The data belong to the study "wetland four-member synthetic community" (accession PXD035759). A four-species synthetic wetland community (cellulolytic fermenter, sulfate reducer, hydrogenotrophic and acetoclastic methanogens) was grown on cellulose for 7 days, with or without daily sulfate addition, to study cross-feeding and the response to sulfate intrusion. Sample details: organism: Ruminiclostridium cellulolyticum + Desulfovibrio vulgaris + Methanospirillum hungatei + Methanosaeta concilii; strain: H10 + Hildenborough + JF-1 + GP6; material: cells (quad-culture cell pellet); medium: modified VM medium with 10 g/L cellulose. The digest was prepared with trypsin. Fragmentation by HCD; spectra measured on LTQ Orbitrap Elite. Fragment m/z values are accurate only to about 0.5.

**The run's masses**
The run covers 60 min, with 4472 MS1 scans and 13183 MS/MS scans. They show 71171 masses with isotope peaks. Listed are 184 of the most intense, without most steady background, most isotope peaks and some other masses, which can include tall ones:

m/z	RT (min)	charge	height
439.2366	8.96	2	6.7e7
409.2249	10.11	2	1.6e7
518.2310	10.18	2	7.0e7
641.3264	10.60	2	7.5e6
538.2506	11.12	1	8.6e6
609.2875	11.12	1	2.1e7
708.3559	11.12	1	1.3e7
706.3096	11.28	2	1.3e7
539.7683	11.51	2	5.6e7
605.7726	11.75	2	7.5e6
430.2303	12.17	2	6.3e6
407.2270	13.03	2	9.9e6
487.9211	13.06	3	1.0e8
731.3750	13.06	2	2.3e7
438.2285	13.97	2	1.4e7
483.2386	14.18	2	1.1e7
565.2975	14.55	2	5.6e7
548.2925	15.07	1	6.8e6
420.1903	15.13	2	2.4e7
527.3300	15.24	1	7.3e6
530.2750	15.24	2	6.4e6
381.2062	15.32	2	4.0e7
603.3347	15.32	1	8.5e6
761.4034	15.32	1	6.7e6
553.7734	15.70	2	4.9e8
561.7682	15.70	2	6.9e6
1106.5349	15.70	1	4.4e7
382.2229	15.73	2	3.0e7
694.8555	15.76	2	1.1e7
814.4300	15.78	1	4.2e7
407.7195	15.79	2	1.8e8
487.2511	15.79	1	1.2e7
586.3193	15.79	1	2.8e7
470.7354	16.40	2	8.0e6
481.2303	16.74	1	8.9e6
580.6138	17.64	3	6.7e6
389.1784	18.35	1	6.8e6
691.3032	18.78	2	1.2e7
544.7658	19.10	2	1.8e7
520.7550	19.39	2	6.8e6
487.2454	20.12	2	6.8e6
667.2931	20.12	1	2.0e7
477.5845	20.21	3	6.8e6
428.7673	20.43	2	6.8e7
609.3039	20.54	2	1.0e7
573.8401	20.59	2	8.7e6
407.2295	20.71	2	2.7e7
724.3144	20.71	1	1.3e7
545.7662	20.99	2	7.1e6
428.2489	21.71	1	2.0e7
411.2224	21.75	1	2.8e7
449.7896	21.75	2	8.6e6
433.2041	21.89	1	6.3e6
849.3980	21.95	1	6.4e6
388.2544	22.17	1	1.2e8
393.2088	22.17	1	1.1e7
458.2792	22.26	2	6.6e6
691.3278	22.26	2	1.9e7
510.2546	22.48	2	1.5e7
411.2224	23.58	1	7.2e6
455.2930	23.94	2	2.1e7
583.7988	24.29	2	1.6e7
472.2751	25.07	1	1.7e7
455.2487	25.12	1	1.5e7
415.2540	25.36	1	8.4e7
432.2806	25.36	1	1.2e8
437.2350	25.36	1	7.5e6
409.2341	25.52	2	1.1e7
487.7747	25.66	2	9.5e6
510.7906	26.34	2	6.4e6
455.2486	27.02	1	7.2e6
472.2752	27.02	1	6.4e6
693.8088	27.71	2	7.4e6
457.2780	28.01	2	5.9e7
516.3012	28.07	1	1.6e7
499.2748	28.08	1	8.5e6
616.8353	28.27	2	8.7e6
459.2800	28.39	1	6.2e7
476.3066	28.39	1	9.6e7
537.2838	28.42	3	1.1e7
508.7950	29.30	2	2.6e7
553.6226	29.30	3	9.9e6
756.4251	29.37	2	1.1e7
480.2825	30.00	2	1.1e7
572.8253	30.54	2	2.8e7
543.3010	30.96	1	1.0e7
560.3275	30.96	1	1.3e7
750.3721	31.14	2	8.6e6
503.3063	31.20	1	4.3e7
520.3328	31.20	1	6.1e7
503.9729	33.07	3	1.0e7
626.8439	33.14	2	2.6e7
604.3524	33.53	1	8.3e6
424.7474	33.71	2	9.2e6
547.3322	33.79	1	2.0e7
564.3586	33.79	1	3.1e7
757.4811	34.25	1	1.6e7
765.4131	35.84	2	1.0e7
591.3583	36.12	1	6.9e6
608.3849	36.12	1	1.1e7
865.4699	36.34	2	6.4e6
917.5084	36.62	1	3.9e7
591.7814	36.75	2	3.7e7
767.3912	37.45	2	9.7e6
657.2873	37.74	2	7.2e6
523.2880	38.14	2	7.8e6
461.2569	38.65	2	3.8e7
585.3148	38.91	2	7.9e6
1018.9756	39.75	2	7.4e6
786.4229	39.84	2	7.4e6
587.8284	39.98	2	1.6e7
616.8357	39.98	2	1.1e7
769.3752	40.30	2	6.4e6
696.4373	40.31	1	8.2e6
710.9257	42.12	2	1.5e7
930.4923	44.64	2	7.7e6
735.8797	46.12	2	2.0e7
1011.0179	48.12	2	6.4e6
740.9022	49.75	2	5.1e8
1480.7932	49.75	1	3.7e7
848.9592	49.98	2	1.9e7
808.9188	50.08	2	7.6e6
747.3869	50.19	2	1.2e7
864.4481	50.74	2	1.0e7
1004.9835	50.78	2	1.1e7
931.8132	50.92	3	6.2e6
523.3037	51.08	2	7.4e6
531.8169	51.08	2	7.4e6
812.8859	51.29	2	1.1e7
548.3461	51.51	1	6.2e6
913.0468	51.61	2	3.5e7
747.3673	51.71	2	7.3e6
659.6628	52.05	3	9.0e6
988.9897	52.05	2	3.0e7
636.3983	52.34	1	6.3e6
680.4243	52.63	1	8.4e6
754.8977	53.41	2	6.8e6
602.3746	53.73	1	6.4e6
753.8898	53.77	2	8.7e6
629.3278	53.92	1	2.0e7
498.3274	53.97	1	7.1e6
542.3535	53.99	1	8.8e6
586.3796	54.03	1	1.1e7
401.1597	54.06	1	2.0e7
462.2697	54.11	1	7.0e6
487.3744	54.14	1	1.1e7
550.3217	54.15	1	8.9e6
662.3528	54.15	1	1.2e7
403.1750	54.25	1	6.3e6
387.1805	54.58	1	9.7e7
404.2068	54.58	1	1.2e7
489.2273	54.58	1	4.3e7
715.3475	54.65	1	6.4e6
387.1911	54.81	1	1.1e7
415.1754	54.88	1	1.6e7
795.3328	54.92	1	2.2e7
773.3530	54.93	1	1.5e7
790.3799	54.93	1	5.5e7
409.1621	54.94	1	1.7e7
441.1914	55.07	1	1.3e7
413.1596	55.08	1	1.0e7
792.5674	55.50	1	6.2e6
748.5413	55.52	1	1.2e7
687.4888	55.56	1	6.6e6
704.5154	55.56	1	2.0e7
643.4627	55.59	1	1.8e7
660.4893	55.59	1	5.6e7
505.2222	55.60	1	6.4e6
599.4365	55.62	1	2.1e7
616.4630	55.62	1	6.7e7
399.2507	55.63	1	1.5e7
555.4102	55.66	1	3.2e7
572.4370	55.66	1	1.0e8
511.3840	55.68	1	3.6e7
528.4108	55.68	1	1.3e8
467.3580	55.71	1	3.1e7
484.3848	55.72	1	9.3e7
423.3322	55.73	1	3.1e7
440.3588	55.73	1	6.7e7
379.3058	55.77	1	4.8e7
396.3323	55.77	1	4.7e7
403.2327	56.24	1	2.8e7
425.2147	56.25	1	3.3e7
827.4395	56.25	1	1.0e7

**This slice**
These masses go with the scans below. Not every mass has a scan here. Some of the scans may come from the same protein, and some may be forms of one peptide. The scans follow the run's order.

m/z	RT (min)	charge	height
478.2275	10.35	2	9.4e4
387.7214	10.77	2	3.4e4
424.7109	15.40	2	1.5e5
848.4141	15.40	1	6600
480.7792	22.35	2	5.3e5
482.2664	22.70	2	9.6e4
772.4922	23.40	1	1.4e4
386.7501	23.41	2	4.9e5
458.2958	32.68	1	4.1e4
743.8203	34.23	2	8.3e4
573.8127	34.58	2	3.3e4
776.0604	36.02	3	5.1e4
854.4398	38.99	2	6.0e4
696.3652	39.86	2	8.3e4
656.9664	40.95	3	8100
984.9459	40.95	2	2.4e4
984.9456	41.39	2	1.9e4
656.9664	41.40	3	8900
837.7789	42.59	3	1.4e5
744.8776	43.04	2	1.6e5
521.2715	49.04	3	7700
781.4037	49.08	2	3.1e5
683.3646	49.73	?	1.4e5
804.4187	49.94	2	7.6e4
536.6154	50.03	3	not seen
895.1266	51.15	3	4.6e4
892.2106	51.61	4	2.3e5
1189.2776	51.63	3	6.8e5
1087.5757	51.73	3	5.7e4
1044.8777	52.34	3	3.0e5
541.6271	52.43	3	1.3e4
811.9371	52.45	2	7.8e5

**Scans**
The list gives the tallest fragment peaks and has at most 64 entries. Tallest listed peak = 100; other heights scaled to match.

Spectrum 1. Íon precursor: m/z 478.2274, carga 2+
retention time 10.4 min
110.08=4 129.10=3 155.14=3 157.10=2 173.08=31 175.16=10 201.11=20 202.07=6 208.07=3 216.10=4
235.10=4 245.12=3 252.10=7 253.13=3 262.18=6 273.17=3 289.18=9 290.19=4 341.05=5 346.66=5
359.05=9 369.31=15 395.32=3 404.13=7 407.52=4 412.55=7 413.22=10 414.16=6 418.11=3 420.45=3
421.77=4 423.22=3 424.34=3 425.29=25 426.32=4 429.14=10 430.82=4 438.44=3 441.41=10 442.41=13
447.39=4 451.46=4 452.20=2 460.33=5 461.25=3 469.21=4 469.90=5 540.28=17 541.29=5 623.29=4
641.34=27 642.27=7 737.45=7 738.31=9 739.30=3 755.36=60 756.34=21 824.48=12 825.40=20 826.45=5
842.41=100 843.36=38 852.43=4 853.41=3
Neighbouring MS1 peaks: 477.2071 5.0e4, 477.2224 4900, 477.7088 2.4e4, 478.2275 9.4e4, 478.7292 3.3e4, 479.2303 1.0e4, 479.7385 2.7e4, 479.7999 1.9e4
Marked peaks:
y_1	175.16
y_2	262.18
y_3	425.29
y_4	540.28
y_5	641.34
y_6	755.36
y_7	842.41
b_2	201.11
y_1-H2O	157.10
y_2-NH3	245.12
y_5-H2O	623.29
y_6-H2O	737.45
y_6-NH3	738.31
y_6-H2O^2	369.31
y_7-H2O	824.48
y_7-NH3	825.40
a_2	173.08
y_3 iso1	426.32
y_4 iso1	541.29
y_5 iso1	642.27
y_6-NH3 iso1	739.30
y_6 iso1	756.34
y_7-NH3 iso1	826.45
y_7 iso1	843.36
What it could be:
1. ISNTDYSR (99%)

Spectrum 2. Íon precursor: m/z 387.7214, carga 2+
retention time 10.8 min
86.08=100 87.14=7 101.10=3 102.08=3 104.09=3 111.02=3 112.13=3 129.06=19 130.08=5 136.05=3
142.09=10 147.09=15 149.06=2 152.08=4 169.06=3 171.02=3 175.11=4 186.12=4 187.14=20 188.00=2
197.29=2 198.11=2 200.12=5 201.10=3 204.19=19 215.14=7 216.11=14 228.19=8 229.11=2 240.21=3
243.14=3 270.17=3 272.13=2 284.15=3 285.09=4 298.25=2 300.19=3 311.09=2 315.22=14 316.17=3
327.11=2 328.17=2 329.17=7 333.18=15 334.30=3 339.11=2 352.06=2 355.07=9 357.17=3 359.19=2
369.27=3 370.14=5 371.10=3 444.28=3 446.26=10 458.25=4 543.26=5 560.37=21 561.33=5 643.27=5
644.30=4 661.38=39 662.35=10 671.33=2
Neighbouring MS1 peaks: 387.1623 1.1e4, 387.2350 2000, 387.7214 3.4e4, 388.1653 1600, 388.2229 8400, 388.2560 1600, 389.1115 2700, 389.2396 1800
Marked peaks:
y_1	147.09
y_2	204.19
y_3	333.18
y_4	446.26
y_5	560.37
y_6	661.38
b_2	215.14
b_3	329.17
y_1-H2O	129.06
y_2-H2O	186.12
y_3-H2O	315.22
b_3-H2O	311.09
a_2 or y_2-NH3	187.14
y_5 iso1	561.33
y_6 iso1	662.35
What it could be:
1. ITNLEGK (99%)

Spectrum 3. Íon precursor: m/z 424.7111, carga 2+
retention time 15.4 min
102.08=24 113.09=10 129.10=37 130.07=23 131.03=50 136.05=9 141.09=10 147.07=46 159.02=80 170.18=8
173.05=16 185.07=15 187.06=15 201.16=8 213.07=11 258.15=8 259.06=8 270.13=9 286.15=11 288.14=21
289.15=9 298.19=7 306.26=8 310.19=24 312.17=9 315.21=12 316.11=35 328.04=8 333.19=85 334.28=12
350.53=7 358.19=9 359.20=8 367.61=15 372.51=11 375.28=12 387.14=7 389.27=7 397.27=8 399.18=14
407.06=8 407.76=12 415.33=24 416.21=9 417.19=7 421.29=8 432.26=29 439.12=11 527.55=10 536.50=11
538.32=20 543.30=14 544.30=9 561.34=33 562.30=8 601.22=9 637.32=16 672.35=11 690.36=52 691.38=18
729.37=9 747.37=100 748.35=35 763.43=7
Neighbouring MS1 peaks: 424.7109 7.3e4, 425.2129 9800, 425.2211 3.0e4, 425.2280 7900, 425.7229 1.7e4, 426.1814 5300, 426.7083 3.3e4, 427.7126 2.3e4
Marked peaks:
y_1	147.07
y_2	333.19
y_3	432.26
y_4	561.34
y_5	690.36
y_6	747.37
b_3	288.14
b_4	417.19
y_1-H2O	129.10
y_2-H2O	315.21
y_4-H2O	543.30
y_5-H2O	672.35
y_6-H2O	729.37
b_2-H2O	141.09
b_3-H2O	270.13
b_4-H2O	399.18
a_2	131.03
y_4 iso1	562.30
y_5 iso1	691.38
y_6 iso1	748.35
What it could be:
1. TGEEVWK (99%)

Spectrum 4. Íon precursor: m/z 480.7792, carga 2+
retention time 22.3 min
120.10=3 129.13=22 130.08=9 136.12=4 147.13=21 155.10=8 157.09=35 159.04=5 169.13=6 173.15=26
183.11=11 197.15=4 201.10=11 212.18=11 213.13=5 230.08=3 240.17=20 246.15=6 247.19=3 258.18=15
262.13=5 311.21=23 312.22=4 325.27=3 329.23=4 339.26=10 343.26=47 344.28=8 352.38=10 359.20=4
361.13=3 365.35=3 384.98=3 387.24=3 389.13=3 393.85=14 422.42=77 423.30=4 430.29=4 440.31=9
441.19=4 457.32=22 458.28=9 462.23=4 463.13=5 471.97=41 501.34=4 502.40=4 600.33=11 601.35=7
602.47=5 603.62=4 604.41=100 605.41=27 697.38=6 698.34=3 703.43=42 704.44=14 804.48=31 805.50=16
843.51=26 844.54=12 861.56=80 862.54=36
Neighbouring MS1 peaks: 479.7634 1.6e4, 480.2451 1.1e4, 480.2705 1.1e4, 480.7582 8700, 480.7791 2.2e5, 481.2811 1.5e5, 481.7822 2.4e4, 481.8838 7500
Marked peaks:
y_1	147.13
y_2	246.15
y_3	343.26
y_4	457.32
y_5	604.41
y_6	703.43
y_6^2	352.38
y_7	804.48
y_8	861.56
b_2	157.09
b_3	258.18
y_3-H2O	325.27
y_4-NH3	440.31
y_7-H2O^2	393.85
y_8-H2O	843.51
y_8-H2O^2	422.42
b_3-H2O	240.17
b_4-H2O	339.26
b_6-H2O	600.33
b_7-H2O	697.38
a_3	230.08
a_4	329.23
a_2 or y_1-H2O	129.13
precursor-H2O^2	471.97
imm. F	120.10
y_4 iso1	458.28
y_5 iso1	605.41
y_6 iso1	704.44
y_7 iso1	805.50
y_8-H2O iso1	844.54
y_8 iso1	862.54
What it could be:
1. VGTVFNPVK (99%)

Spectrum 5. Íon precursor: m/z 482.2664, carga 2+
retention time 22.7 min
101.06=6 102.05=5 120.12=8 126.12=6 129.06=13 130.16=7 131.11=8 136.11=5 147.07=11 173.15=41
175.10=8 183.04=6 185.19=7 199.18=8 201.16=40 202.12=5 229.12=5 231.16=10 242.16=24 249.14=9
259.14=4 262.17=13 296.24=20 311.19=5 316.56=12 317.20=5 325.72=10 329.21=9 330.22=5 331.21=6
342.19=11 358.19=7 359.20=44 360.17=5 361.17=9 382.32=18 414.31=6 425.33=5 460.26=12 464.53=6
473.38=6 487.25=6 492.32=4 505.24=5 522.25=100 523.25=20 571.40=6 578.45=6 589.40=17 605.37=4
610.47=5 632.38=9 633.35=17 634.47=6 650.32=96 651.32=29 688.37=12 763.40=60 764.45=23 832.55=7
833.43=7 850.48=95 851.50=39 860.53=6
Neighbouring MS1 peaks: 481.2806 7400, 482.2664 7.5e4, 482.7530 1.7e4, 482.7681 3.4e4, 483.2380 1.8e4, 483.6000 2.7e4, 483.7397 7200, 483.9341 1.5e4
Marked peaks:
y_1	175.10
y_2	262.17
y_3	359.20
y_4	522.25
y_5	650.32
y_5^2	325.72
y_6	763.40
y_6^2	382.32
y_7	850.48
b_2	201.16
b_5	605.37
y_3-NH3	342.19
y_4-NH3	505.24
y_5-H2O	632.38
y_5-NH3	633.35
b_2-H2O	183.04
b_3-H2O	296.24
b_4-NH3	425.33
a_2	173.15
a_4	414.31
precursor-H2O^2	473.38
imm. Y	136.11
y_3 iso1	360.17
y_4 iso1	523.25
y_5-NH3 iso1	634.47
y_5 iso1	651.32
y_6 iso1	764.45
y_7 iso1	851.50
What it could be:
1. ISIQYPSR (99%)

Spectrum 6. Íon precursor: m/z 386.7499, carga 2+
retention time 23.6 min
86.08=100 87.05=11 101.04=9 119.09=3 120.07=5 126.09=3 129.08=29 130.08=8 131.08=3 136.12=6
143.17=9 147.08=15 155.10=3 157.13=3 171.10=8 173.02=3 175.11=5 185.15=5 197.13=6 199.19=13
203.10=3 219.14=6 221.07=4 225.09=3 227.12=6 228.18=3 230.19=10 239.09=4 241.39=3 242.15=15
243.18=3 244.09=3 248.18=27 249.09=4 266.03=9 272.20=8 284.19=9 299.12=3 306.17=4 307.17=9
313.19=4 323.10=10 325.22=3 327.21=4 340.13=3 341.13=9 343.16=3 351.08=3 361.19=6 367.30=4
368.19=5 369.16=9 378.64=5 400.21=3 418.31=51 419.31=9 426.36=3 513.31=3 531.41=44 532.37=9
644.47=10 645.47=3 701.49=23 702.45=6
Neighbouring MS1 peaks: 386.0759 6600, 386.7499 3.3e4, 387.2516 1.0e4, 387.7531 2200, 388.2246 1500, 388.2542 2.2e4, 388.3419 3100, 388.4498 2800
Marked peaks:
y_1	147.08
y_2	248.18
y_3	361.19
y_4	418.31
y_5	531.41
y_6	644.47
y_7	701.49
b_2	129.08
b_3	242.15
y_2-H2O	230.19
y_4-H2O	400.21
y_5-H2O	513.31
a_2	101.04
imm. L/I	86.08
y_4 iso1	419.31
y_5 iso1	532.37
y_6 iso1	645.47
y_7 iso1	702.45
What it could be:
1. AGLIGLTK (98%)

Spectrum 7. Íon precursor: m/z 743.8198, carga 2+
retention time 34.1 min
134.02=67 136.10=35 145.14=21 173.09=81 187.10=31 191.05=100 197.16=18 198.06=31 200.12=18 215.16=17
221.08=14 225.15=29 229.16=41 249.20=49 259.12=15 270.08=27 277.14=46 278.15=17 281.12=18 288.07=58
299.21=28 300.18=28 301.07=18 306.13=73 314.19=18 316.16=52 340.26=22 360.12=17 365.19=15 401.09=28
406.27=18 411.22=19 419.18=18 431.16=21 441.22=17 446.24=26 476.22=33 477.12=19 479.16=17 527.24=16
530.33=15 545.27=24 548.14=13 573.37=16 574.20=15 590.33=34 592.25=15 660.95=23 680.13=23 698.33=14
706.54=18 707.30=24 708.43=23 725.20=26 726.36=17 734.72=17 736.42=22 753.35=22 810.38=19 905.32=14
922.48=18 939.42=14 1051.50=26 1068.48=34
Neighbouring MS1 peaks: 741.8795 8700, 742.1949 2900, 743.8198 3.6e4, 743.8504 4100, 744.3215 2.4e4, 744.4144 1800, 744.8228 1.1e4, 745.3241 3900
Marked peaks:
y_1	134.02
y_2	191.05
y_3	306.13
y_4	419.18
y_5	548.14
b_2	277.14
b_4	476.22
b_5	590.33
b_6	753.35
b_7	810.38
b_8	939.42
b_9	1068.48
y_3-H2O	288.07
b_2-H2O	259.12
b_8-NH3	922.48
b_9-NH3	1051.50
a_2	249.20
precursor-H2O^2	734.72
What it could be:
1. YLAQNYGEEIDGD (99%)

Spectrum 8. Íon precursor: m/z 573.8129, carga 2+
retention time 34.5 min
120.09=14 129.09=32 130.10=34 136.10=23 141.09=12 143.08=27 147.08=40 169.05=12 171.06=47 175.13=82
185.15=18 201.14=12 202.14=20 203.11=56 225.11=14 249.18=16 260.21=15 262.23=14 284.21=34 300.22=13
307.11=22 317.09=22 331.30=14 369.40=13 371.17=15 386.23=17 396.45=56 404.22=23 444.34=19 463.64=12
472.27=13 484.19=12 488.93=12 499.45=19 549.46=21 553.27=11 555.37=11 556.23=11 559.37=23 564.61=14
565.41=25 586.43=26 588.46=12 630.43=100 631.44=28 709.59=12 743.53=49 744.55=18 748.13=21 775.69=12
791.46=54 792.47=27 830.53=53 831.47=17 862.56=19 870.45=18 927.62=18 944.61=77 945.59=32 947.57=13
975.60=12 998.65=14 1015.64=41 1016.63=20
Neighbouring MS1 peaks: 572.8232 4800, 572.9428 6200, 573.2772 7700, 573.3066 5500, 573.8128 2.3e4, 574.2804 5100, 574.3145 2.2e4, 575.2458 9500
Marked peaks:
y_1	147.08
y_2	260.21
y_3	331.30
y_4	444.34
y_5	559.37
y_6	630.43
y_7	743.53
y_8	830.53
y_9	944.61
y_10	1015.64
b_2	203.11
b_3	317.09
b_4	404.22
b_6	588.46
y_1-H2O	129.09
y_1-NH3	130.10
b_2-H2O	185.15
b_3-NH3	300.22
b_4-H2O	386.23
b_9-NH3	870.45
a_2	175.13
y_6 iso1	631.44
y_7 iso1	744.55
y_8 iso1	831.47
y_9 iso1	945.59
y_10 iso1	1016.63
What it could be:
1. MANSIADIALK (99%)

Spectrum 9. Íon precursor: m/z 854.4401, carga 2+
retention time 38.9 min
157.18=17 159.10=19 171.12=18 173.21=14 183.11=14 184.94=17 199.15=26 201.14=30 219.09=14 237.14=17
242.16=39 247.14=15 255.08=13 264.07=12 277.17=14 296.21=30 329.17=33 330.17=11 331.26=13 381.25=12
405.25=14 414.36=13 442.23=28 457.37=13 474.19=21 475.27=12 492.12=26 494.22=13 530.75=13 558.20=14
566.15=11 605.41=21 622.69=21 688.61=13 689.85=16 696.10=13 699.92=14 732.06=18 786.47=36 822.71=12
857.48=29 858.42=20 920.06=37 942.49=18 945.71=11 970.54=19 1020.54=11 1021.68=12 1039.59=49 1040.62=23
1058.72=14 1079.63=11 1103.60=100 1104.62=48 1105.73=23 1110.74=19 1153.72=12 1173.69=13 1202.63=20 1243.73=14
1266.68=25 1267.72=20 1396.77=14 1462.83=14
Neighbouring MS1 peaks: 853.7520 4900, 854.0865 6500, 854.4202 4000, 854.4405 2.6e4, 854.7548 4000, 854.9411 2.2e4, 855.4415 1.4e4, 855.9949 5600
Against scan 5, this peptide measures about 744.35 Da heavier. Recurring here: scan 5's b_2 and b_5. Shifted by that mass: that scan's y_3 to 1103.60 (y_10 here), y_4 to 1266.68 (y_11 here).
Marked peaks:
y_2	247.14
y_10	1103.60
y_11	1266.68
b_2	201.14
b_4	442.23
b_5	605.41
b_9	1058.72
b_11	1243.73
b_12^2	696.10
b_2-H2O	183.11
b_3-H2O	296.21
a_2	173.21
a_4	414.36
y_10 iso1	1104.62
y_11 iso1	1267.72
What it could be:
1. ISIQYPSRLNAM[+15.9949]AID (99%)

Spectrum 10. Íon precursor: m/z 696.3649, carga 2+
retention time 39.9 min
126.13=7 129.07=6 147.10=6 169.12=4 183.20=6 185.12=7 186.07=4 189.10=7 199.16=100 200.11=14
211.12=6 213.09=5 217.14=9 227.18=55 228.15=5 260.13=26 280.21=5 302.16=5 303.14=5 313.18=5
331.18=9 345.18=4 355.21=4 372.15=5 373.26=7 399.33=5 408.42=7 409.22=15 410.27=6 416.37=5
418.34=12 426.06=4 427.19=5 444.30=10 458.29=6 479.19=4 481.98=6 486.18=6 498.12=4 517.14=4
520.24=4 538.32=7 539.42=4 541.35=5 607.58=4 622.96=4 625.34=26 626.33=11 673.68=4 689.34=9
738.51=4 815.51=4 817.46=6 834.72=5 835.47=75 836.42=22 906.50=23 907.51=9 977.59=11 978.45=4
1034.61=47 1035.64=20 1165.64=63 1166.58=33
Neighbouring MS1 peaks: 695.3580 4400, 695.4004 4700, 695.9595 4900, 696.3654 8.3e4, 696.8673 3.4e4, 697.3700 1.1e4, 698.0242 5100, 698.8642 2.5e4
Marked peaks:
y_1	147.10
y_3	409.22
y_4	538.32
y_5	625.34
y_6	738.51
y_7	835.47
y_7^2	418.34
y_8	906.50
y_9	977.59
y_10	1034.61
y_11	1165.64
b_2	227.18
b_5	486.18
y_1-H2O	129.07
y_4-H2O	520.24
y_7-H2O	817.46
a_2	199.16
a_5	458.29
y_3 iso1	410.27
y_5 iso1	626.33
y_7 iso1	836.42
y_8 iso1	907.51
y_9 iso1	978.45
y_10 iso1	1035.64
y_11 iso1	1166.58
What it could be:
1. IIMGAAPISEFDK (99%)

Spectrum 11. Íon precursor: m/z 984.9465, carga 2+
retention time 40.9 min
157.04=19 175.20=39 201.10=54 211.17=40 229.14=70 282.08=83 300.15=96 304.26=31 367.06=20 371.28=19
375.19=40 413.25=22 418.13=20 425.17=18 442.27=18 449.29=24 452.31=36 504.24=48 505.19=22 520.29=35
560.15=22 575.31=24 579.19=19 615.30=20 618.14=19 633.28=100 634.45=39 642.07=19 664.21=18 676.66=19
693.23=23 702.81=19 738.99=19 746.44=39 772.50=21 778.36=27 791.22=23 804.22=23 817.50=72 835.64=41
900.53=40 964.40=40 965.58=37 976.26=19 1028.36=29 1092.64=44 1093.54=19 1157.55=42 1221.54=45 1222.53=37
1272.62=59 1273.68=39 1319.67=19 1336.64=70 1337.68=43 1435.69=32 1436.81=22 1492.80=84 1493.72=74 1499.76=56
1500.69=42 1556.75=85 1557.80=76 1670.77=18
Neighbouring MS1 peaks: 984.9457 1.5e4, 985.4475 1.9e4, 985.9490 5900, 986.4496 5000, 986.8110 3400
Marked peaks:
y_1	175.20
y_2	304.26
y_3	375.19
y_4	504.24
y_6	746.44
y_7	817.50
y_8	964.40
y_9	1092.64
y_10	1221.54
y_12	1499.76
y_13	1556.75
y_14^2	835.64
b_2	229.14
b_3	300.15
b_4	413.25
y_1-H2O	157.04
b_2-H2O	211.17
b_3-H2O	282.08
b_5-H2O	452.31
a_2	201.10
a_5	442.27
b_6-H2O or y_5-H2O	615.30
y_5 or b_6	633.28
b_12-NH3 or y_11-NH3	1319.67
y_11 or b_12	1336.64
precursor-H2O^2	976.26
y_4 iso1	505.19
y_9 iso1	1093.54
y_10 iso1	1222.53
y_12 iso1	1500.69
y_13 iso1	1557.80
What it could be:
1. EVALGYDEQM[+15.9949]AIEEAER (99%)

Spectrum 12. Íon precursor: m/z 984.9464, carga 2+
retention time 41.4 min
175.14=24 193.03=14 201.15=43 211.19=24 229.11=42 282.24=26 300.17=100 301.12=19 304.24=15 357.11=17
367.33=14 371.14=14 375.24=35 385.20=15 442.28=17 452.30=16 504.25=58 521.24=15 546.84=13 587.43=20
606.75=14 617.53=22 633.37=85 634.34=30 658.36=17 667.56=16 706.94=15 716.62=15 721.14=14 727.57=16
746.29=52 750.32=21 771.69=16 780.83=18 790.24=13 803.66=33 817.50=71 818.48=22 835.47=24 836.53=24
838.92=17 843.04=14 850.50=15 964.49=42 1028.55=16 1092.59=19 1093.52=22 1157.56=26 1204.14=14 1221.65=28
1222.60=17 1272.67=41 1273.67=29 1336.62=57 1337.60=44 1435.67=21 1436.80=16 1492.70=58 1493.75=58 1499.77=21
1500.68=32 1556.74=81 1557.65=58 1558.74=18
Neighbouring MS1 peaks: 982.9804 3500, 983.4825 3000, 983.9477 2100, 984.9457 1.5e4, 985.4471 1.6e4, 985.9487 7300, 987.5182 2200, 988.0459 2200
The same precursor as scan 11 and at about the same time. Recurring here: that scan's y_6, y_7, y_8, y_9, y_10, y_12, y_13 and y_14^2.
Marked peaks:
y_1	175.14
y_2	304.24
y_3	375.24
y_4	504.25
y_6	746.29
y_7	817.50
y_8	964.49
y_9	1092.59
y_9^2	546.84
y_10	1221.65
y_11	1336.62
y_12	1499.77
y_12^2	750.32
y_13	1556.74
y_14^2	835.47
b_2	229.11
b_3	300.17
b_2-H2O	211.19
b_3-H2O	282.24
b_5-H2O	452.30
a_2	201.15
a_4	385.20
a_5	442.28
y_5 or b_6	633.37
y_7 iso1	818.48
y_10 iso1	1222.60
y_11 iso1	1337.60
y_13 iso1	1557.65
What it could be:
1. EVALGYDEQM[+15.9949]AIEEAER (99%)

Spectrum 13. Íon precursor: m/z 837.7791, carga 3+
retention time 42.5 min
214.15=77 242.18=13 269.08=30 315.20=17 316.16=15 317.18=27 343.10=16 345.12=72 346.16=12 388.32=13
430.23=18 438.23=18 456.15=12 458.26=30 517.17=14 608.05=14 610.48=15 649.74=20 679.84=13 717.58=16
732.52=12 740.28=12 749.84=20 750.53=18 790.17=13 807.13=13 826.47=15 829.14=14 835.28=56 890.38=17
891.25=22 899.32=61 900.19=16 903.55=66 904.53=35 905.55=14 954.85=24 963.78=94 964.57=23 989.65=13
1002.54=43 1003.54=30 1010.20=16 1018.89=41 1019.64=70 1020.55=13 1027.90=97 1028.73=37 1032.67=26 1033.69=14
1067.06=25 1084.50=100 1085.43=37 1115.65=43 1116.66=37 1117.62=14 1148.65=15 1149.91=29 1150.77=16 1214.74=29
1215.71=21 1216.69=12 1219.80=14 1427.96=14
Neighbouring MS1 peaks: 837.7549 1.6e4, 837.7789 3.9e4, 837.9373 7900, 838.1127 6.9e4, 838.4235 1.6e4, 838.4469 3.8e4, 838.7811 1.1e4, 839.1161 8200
Marked peaks:
y_3	388.32
y_6	732.52
y_8	903.55
y_9	1002.54
y_10	1115.65
y_11	1214.74
y_11^2	608.05
y_14^2	749.84
y_16^2	835.28
y_17^2	899.32
y_18^2	963.78
y_19^2	1027.90
y_21^2	1149.91
b_3	214.15
b_4	345.12
b_5	458.26
a_4	317.18
a_5	430.23
b_11 or y_20^2	1084.50
y_8 iso1	904.53
y_9 iso1	1003.54
y_10 iso1	1116.66
y_11 iso1	1215.71
What it could be:
1. AAAMIQEQGIANVVLVGNNDDIKK (99%)

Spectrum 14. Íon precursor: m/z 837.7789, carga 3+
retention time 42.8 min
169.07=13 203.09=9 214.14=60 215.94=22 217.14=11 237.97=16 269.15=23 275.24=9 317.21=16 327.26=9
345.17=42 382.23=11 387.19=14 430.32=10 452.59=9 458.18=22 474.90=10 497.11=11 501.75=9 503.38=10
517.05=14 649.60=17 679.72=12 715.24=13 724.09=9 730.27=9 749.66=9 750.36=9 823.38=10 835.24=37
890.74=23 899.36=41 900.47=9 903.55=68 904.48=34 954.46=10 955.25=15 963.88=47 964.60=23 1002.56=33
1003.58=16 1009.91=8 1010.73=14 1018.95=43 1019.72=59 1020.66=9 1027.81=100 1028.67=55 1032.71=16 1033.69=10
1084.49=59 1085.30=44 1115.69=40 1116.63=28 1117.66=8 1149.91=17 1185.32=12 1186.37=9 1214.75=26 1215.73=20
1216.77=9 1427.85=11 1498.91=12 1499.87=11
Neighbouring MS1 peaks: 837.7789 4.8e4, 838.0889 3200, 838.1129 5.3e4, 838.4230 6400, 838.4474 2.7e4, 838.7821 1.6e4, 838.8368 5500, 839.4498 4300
Same precursor as scan 13 and at about the same time. Recurring here: that scan's y_9, y_10, y_11, y_16^2, y_17^2, y_18^2, y_19^2 and y_21^2.
Marked peaks:
y_2	275.24
y_4	503.38
y_8	903.55
y_9	1002.56
y_9^2	501.75
y_10	1115.69
y_11	1214.75
y_13	1427.85
y_14	1498.91
y_14^2	750.36
y_16^2	835.24
y_17^2	899.36
y_18^2	963.88
y_19^2	1027.81
y_21^2	1149.91
y_22^2	1185.32
b_3	214.14
b_4	345.17
b_5	458.18
b_13^2	649.60
b_18^2	890.74
b_4-H2O	327.26
a_4	317.21
a_5	430.32
b_11 or y_20^2	1084.49
y_8 iso1	904.48
y_9 iso1	1003.58
y_10 iso1	1116.63
y_11 iso1	1215.73
y_14 iso1	1499.87
What it could be:
1. AAAMIQEQGIANVVLVGNNDDIKK (99%)

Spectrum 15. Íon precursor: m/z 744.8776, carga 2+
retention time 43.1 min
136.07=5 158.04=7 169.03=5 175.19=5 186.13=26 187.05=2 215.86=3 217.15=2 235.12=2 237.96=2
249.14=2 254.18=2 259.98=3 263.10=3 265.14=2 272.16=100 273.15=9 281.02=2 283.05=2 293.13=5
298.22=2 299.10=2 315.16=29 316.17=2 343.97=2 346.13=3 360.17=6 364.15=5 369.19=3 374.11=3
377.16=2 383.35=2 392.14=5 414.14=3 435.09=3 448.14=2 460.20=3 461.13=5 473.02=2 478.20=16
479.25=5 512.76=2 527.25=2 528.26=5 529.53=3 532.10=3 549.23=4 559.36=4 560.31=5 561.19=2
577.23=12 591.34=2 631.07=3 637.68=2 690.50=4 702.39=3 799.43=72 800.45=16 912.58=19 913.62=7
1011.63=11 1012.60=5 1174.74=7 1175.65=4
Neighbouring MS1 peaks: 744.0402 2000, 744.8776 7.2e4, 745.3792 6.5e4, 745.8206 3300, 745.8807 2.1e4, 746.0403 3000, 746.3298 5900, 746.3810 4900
Marked peaks:
y_1	175.19
y_2	272.16
y_6	702.39
y_7	799.43
y_8	912.58
y_9	1011.63
y_10	1174.74
b_2	186.13
b_3	315.16
b_4	478.20
b_5	577.23
b_6	690.50
y_2-H2O	254.18
y_3-H2O	369.19
b_2-NH3	169.03
b_3-NH3	298.22
b_4-H2O	460.20
b_4-NH3	461.13
b_5-H2O	559.36
b_5-NH3	560.31
a_5	549.23
imm. Y	136.07
b_4 iso1	479.25
b_5-NH3 iso1	561.19
y_7 iso1	800.45
y_8 iso1	913.62
y_9 iso1	1012.60
y_10 iso1	1175.65
What it could be:
1. NAEYVIPAPFDPR (99%)

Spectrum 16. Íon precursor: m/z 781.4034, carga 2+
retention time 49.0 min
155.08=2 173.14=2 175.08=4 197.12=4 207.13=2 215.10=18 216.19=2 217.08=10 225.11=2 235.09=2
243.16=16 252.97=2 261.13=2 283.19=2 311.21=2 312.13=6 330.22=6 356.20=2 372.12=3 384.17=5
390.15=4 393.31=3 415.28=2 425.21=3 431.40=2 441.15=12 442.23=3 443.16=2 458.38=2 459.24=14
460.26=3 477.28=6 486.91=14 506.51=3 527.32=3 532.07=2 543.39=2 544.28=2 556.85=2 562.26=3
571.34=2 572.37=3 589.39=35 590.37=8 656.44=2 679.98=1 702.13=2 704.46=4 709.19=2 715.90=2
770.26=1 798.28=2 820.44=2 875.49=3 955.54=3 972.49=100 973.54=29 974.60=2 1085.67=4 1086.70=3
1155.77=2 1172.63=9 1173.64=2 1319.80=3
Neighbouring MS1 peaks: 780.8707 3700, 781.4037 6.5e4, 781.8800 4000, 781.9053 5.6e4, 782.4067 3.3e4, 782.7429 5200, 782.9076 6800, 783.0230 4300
Marked peaks:
y_1	175.08
y_3	393.31
y_5	589.39
y_6	704.46
y_8	875.49
y_9	972.49
y_9^2	486.91
y_10	1085.67
y_10^2	543.39
y_11	1172.63
y_12	1319.80
b_2	243.16
b_3	390.15
b_4	477.28
b_5	590.37
b_9	973.54
y_5-H2O	571.34
b_2-H2O	225.11
b_3-H2O	372.12
b_4-H2O	459.24
a_2	215.10
b_9 iso1	974.60
y_10 iso1	1086.70
y_11 iso1	1173.64
What it could be:
1. EIFSLPGNDPVAFR (99%)

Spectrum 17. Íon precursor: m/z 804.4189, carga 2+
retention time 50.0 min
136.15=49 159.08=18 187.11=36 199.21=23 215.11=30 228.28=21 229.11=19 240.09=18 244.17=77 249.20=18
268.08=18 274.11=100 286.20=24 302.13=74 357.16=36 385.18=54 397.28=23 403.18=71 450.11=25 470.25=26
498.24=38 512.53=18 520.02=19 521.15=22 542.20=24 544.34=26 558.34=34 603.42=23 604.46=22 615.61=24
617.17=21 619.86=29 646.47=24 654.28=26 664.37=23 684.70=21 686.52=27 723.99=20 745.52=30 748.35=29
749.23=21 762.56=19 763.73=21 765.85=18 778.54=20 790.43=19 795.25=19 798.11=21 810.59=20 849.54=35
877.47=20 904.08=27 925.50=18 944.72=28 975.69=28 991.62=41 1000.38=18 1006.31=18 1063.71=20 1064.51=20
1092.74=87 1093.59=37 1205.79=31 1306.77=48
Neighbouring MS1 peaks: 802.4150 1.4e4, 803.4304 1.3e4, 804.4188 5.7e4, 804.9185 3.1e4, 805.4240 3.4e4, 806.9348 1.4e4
Marked peaks:
y_2	244.17
y_5	664.37
y_8	991.62
y_9	1092.74
y_10	1205.79
y_10^2	603.42
y_11	1306.77
b_2	302.13
b_3	403.18
y_5-H2O	646.47
y_6-H2O	745.52
b_3-H2O	385.18
b_4-H2O	498.24
a_2	274.11
imm. Y	136.15
imm. W	159.08
y_9 iso1	1093.59
What it could be:
1. DWTITDIVEKYPK (99%)

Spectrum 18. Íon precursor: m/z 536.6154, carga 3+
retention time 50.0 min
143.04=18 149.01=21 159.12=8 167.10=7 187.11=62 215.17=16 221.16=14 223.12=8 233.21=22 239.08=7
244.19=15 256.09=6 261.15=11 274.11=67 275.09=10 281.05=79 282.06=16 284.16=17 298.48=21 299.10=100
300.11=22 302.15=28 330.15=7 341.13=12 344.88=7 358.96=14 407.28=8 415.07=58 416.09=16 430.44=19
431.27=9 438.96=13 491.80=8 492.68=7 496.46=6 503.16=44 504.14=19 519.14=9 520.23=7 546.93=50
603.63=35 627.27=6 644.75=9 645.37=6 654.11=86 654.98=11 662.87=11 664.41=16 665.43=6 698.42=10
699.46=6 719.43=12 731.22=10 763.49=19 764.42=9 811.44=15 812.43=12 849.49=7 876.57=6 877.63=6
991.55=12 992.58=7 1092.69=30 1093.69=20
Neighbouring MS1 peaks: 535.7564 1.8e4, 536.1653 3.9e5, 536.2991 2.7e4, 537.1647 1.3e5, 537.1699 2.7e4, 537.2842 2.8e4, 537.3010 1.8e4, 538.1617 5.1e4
Same neutral mass as scan 17, at another charge and at about the same time. Recurring here: scan 17's b_2, y_2, y_5, y_8, y_9 and y_10^2.
Marked peaks:
y_2	244.19
y_3	407.28
y_5	664.41
y_6	763.49
y_7	876.57
y_7^2	438.96
y_8	991.55
y_8^2	496.46
y_9	1092.69
y_9^2	546.93
y_10^2	603.63
y_11^2	654.11
b_2	302.15
b_12^2	731.22
b_2-H2O	284.16
a_2	274.11
imm. W	159.12
y_5 iso1	665.43
y_6 iso1	764.42
y_8 iso1	992.58
y_9 iso1	1093.69
What it could be:
1. DWTITDIVEKYPK (99%)

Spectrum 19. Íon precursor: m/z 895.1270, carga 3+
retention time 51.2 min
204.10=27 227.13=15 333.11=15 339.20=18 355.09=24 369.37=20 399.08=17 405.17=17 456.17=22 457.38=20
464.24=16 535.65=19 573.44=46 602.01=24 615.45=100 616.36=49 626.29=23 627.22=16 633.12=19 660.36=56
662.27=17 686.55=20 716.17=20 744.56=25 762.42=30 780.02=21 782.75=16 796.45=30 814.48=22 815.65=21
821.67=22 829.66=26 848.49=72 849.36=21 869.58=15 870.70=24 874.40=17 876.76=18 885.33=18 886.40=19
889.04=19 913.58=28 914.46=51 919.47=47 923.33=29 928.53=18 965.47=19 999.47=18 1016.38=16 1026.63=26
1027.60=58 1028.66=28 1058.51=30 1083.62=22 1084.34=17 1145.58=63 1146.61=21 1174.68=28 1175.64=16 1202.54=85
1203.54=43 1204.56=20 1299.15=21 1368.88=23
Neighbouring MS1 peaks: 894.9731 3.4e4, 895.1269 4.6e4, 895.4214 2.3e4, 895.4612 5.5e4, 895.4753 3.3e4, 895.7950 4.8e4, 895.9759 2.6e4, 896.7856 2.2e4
Marked peaks:
y_2	204.10
y_3	333.11
y_4	464.24
y_6	660.36
y_8	848.49
y_9	919.47
y_11	1145.58
y_11^2	573.44
y_12	1202.54
y_12^2	602.01
y_14^2	716.17
y_15^2	744.56
y_17^2	829.66
y_18^2	886.40
b_4	369.37
b_9	814.48
b_10	913.58
b_11	1026.63
b_12	1083.62
b_15	1368.88
b_9-H2O	796.45
y_8 iso1	849.36
y_11 iso1	1146.61
y_12 iso1	1203.54
What it could be:
1. VAVVTDGTAVLGLGDIGPEAGMPVMEGK (99%)

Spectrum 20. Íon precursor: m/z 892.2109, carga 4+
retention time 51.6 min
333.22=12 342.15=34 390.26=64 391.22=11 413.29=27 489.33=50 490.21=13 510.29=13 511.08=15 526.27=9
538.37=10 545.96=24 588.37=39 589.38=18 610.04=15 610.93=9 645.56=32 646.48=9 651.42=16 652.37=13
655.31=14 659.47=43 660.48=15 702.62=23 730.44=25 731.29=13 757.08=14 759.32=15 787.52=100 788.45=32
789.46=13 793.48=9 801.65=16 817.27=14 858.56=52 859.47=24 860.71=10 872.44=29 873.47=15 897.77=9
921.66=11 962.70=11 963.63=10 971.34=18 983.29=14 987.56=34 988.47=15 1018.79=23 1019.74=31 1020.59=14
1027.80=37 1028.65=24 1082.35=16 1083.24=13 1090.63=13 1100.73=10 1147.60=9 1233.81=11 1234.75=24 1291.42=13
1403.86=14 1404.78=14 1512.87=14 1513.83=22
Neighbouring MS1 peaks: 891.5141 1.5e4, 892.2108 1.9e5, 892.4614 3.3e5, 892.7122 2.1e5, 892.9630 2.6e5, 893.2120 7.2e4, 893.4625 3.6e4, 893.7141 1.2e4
Marked peaks:
y_3	333.22
y_4	390.26
y_5	489.33
y_6	588.37
y_7	659.47
y_8	730.44
y_9	787.52
y_10	858.56
y_11	987.56
y_12	1100.73
y_16	1512.87
y_16^2	757.08
y_20^2	983.29
y_22^2	1082.35
b_7	759.32
b_8	872.44
b_9^2	510.29
b_10	1090.63
b_10^2	545.96
b_11^2	610.04
b_12^2	645.56
b_13	1403.86
b_13^2	702.62
b_15^2	801.65
b_18^2	971.34
b_19^2	1027.80
b_23^2	1233.81
b_19-H2O^2	1018.79
y_4 iso1	391.22
y_5 iso1	490.21
y_6 iso1	589.38
y_7 iso1	660.48
y_8 iso1	731.29
y_9 iso1	788.45
y_10 iso1	859.47
b_8 iso1	873.47
y_11 iso1	988.47
What it could be:
1. SM[+15.9949]AKDPIIFAQANPTPEILPEDALEAGAAVVGTGR (99%)

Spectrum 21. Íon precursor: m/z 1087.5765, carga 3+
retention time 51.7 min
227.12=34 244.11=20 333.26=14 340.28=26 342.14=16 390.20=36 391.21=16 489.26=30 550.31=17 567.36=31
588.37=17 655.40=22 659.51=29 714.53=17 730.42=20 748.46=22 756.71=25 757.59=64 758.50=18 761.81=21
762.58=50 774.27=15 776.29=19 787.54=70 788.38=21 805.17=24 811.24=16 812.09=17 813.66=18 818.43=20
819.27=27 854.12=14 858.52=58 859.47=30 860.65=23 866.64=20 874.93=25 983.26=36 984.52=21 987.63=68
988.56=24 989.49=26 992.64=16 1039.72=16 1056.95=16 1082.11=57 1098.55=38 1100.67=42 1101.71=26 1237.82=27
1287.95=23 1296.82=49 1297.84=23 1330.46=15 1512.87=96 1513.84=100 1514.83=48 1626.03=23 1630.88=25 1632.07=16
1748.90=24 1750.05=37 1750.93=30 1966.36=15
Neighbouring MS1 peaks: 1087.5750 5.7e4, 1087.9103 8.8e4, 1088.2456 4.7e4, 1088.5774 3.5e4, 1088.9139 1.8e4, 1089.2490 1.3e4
Relative to scan 20, the neutral mass is about 305.11 Da lighter. The peaks in common include scan 20's y_8, y_9, y_10, y_11, y_12, y_16, y_16^2 and y_20^2. Moved by the same mass, divided by the ion's charge: scan 20's b_8 to 567.36 (b_5 here), b_13 to 1098.55 (b_10 here), b_18^2 to 818.43 (b_15^2 here), b_19^2 to 874.93 (b_16^2 here).
Marked peaks:
y_3	333.26
y_4	390.20
y_5	489.26
y_6	588.37
y_7	659.51
y_8	730.42
y_9	787.54
y_10	858.52
y_11	987.63
y_12	1100.67
y_16	1512.87
y_16^2	756.71
y_17	1626.03
y_17^2	813.66
y_20^2	983.26
b_2	244.11
b_5	567.36
b_6	714.53
b_9	984.52
b_10	1098.55
b_12	1296.82
b_15^2	818.43
b_16	1748.90
b_16^2	874.93
b_23^2	1237.82
b_2-NH3	227.12
y_9 iso1	788.38
y_10 iso1	859.47
y_11 iso1	988.56
y_12 iso1	1101.71
b_12 iso1	1297.84
y_16 iso1	1513.84
What it could be:
1. KDPIIFAQANPTPEILPEDALEAGAAVVGTGR (99%)

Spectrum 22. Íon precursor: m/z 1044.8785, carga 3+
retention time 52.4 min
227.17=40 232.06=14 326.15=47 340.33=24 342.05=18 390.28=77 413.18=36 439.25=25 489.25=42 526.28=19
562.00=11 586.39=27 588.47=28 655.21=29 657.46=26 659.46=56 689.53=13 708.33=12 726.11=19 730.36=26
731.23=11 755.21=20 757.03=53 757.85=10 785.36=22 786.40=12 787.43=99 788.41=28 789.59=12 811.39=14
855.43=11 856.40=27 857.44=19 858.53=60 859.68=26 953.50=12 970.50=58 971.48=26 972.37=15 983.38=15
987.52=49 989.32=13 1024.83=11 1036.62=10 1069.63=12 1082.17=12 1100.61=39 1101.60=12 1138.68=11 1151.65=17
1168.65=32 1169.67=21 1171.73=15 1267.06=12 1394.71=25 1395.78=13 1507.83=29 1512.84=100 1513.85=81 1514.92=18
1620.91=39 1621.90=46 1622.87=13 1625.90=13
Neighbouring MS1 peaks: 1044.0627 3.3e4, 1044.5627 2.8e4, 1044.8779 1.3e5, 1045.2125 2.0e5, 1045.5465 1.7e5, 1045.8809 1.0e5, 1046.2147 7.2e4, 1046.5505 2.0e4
Relative to scan 21, this peptide measures about 128.09 Da lighter. The peaks in common include that scan's y_9, y_10, y_11, y_12, y_16, y_16^2, y_17 and y_20^2. Shifted by that mass: that scan's b_5 to 439.25 (b_4 here), b_6 to 586.39 (b_5 here), b_9 to 856.40 (b_8 here), b_10 to 970.50 (b_9 here), b_12 to 1168.65 (b_11 here).
Marked peaks:
y_2	232.06
y_4	390.28
y_5	489.25
y_6	588.47
y_7	659.46
y_8	730.36
y_9	787.43
y_10	858.53
y_11	987.52
y_12	1100.61
y_13	1171.73
y_15^2	708.33
y_16	1512.84
y_16^2	757.03
y_17	1625.90
y_20^2	983.38
y_22^2	1082.17
b_3	326.15
b_4	439.25
b_5	586.39
b_6	657.46
b_7	785.36
b_8	856.40
b_9	970.50
b_11	1168.65
b_13	1394.71
b_14	1507.83
b_15	1620.91
b_15^2	811.39
b_9-NH3	953.50
b_11-NH3	1151.65
y_8 iso1	731.23
b_7 iso1	786.40
y_9 iso1	788.41
b_8 iso1	857.44
b_9 iso1	971.48
y_12 iso1	1101.60
b_11 iso1	1169.67
b_13 iso1	1395.78
y_16 iso1	1513.85
b_15 iso1	1621.90
What it could be:
1. DPIIFAQANPTPEILPEDALEAGAAVVGTGR (99%)

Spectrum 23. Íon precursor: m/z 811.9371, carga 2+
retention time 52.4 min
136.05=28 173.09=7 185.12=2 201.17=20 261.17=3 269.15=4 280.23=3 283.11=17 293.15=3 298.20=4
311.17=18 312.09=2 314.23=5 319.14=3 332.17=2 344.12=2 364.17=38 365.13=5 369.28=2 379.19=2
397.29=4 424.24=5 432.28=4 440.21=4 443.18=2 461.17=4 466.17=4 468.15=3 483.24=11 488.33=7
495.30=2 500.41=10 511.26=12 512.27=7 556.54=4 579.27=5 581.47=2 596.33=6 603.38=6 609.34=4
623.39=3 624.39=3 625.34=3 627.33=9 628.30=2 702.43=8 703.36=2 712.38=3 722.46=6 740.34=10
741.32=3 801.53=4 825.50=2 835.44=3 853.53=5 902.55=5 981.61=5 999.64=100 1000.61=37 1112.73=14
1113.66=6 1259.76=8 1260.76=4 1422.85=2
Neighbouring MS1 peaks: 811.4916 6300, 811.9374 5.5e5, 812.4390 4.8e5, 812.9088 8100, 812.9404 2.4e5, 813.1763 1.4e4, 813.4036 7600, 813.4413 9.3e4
Marked peaks:
y_4	488.33
y_5	603.38
y_6	702.43
y_7	801.53
y_8	902.55
y_9	999.64
y_9^2	500.41
y_10	1112.73
y_11	1259.76
y_12	1422.85
b_2	201.17
b_3	364.17
b_4	511.26
b_5	624.39
y_9-H2O	981.61
a_2	173.09
a_4	483.24
a_5	596.33
imm. Y	136.05
b_3 iso1	365.13
y_9 iso1	1000.61
y_10 iso1	1113.66
y_11 iso1	1260.76
What it could be:
1. AEYFLPTVVDDLIK (99%)

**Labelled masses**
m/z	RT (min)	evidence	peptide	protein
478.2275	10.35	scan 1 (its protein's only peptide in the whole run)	ISNTDYSR	Hemerythrin-like metal-binding protein (B8I647) (rests on one peptide)
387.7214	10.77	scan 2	ITNLEGK	Malic protein NAD-binding (B8I4H2)
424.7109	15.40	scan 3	TGEEVWK	Pyrrolo-quinoline quinone (B8I628)
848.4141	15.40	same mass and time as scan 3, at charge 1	TGEEVWK	Pyrrolo-quinoline quinone (B8I628)
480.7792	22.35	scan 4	VGTVFNPVK	GHMP kinase N-terminal domain-containing protein (B8I9E3)
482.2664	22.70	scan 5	ISIQYPSR	GHMP kinase N-terminal domain-containing protein (B8I9E3)
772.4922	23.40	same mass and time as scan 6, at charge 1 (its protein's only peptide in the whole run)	AGLIGLTK	3-oxoacyl-[acyl-carrier-protein] reductase (B8I7Q7) (rests on one peptide)
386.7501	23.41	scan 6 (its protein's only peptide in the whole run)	AGLIGLTK	3-oxoacyl-[acyl-carrier-protein] reductase (B8I7Q7) (rests on one peptide)
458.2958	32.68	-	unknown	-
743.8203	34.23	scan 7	YLAQNYGEEIDGD	GHMP kinase N-terminal domain-containing protein (B8I9E3)
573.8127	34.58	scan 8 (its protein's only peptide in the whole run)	MANSIADIALK	Transposase IS605 OrfB (B8I4Y1) (rests on one peptide)
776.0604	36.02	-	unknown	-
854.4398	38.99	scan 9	ISIQYPSRLNAM[+15.9949]AID	GHMP kinase N-terminal domain-containing protein (B8I9E3)
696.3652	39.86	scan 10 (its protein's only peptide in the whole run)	IIMGAAPISEFDK	Extracellular solute-binding protein family 1 (B8I0N3) (rests on one peptide)
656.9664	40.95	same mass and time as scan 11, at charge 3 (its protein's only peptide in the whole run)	EVALGYDEQM[+15.9949]AIEEAER	Glutamate synthase (NADPH), homotetrameric (B8I6A8) (rests on one peptide)
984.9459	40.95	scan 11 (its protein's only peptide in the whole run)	EVALGYDEQM[+15.9949]AIEEAER	Glutamate synthase (NADPH), homotetrameric (B8I6A8) (rests on one peptide)
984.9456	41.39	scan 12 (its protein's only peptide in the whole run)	EVALGYDEQM[+15.9949]AIEEAER	Glutamate synthase (NADPH), homotetrameric (B8I6A8) (rests on one peptide)
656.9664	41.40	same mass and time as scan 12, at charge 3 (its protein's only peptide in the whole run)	EVALGYDEQM[+15.9949]AIEEAER	Glutamate synthase (NADPH), homotetrameric (B8I6A8) (rests on one peptide)
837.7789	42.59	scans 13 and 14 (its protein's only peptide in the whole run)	AAAMIQEQGIANVVLVGNNDDIKK	Phosphate acetyltransferase (B8I448) (rests on one peptide)
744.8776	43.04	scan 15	NAEYVIPAPFDPR	Malic protein NAD-binding (B8I4H2)
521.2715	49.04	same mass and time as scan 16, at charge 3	EIFSLPGNDPVAFR	Pyrrolo-quinoline quinone (B8I628)
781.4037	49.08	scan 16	EIFSLPGNDPVAFR	Pyrrolo-quinoline quinone (B8I628)
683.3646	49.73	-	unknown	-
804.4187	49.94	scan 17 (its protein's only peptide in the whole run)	DWTITDIVEKYPK	DUF1858 domain-containing protein (B8HZW7) (rests on one peptide)
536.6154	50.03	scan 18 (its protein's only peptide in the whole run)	DWTITDIVEKYPK	DUF1858 domain-containing protein (B8HZW7) (rests on one peptide)
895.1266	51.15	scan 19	VAVVTDGTAVLGLGDIGPEAGMPVMEGK	Malic protein NAD-binding (B8I4H2)
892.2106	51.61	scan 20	SM[+15.9949]AKDPIIFAQANPTPEILPEDALEAGAAVVGTGR	Malic protein NAD-binding (B8I4H2)
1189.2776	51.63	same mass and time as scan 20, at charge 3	SM[+15.9949]AKDPIIFAQANPTPEILPEDALEAGAAVVGTGR	Malic protein NAD-binding (B8I4H2)
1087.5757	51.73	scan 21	KDPIIFAQANPTPEILPEDALEAGAAVVGTGR	Malic protein NAD-binding (B8I4H2)
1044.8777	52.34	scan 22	DPIIFAQANPTPEILPEDALEAGAAVVGTGR	Malic protein NAD-binding (B8I4H2)
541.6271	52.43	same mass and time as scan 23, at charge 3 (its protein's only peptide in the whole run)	AEYFLPTVVDDLIK	Nucleotidyl transferase domain-containing protein (B8I5T6) (rests on one peptide)
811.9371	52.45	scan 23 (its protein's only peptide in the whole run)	AEYFLPTVVDDLIK	Nucleotidyl transferase domain-containing protein (B8I5T6) (rests on one peptide)

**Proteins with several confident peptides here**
- Scans 2, 15, 19, 20, 21 and 22: 6 peptides of Malic protein NAD-binding (Ccel_0138, B8I4H2). These scans cover residues 65-92, 238-244, 274-308 and 358-370 of its 391 residues.
- Scans 3 and 16: 2 peptides of Pyrrolo-quinoline quinone (Ccel_2464, B8I628). These scans cover residues 304-317 and 521-527 of its 605 residues.
- Scans 4, 5, 7 and 9: 4 peptides of GHMP kinase N-terminal domain-containing protein (Ccel_1041, B8I9E3). These scans cover residues 11-19, 31-45 and 157-169 of its 360 residues.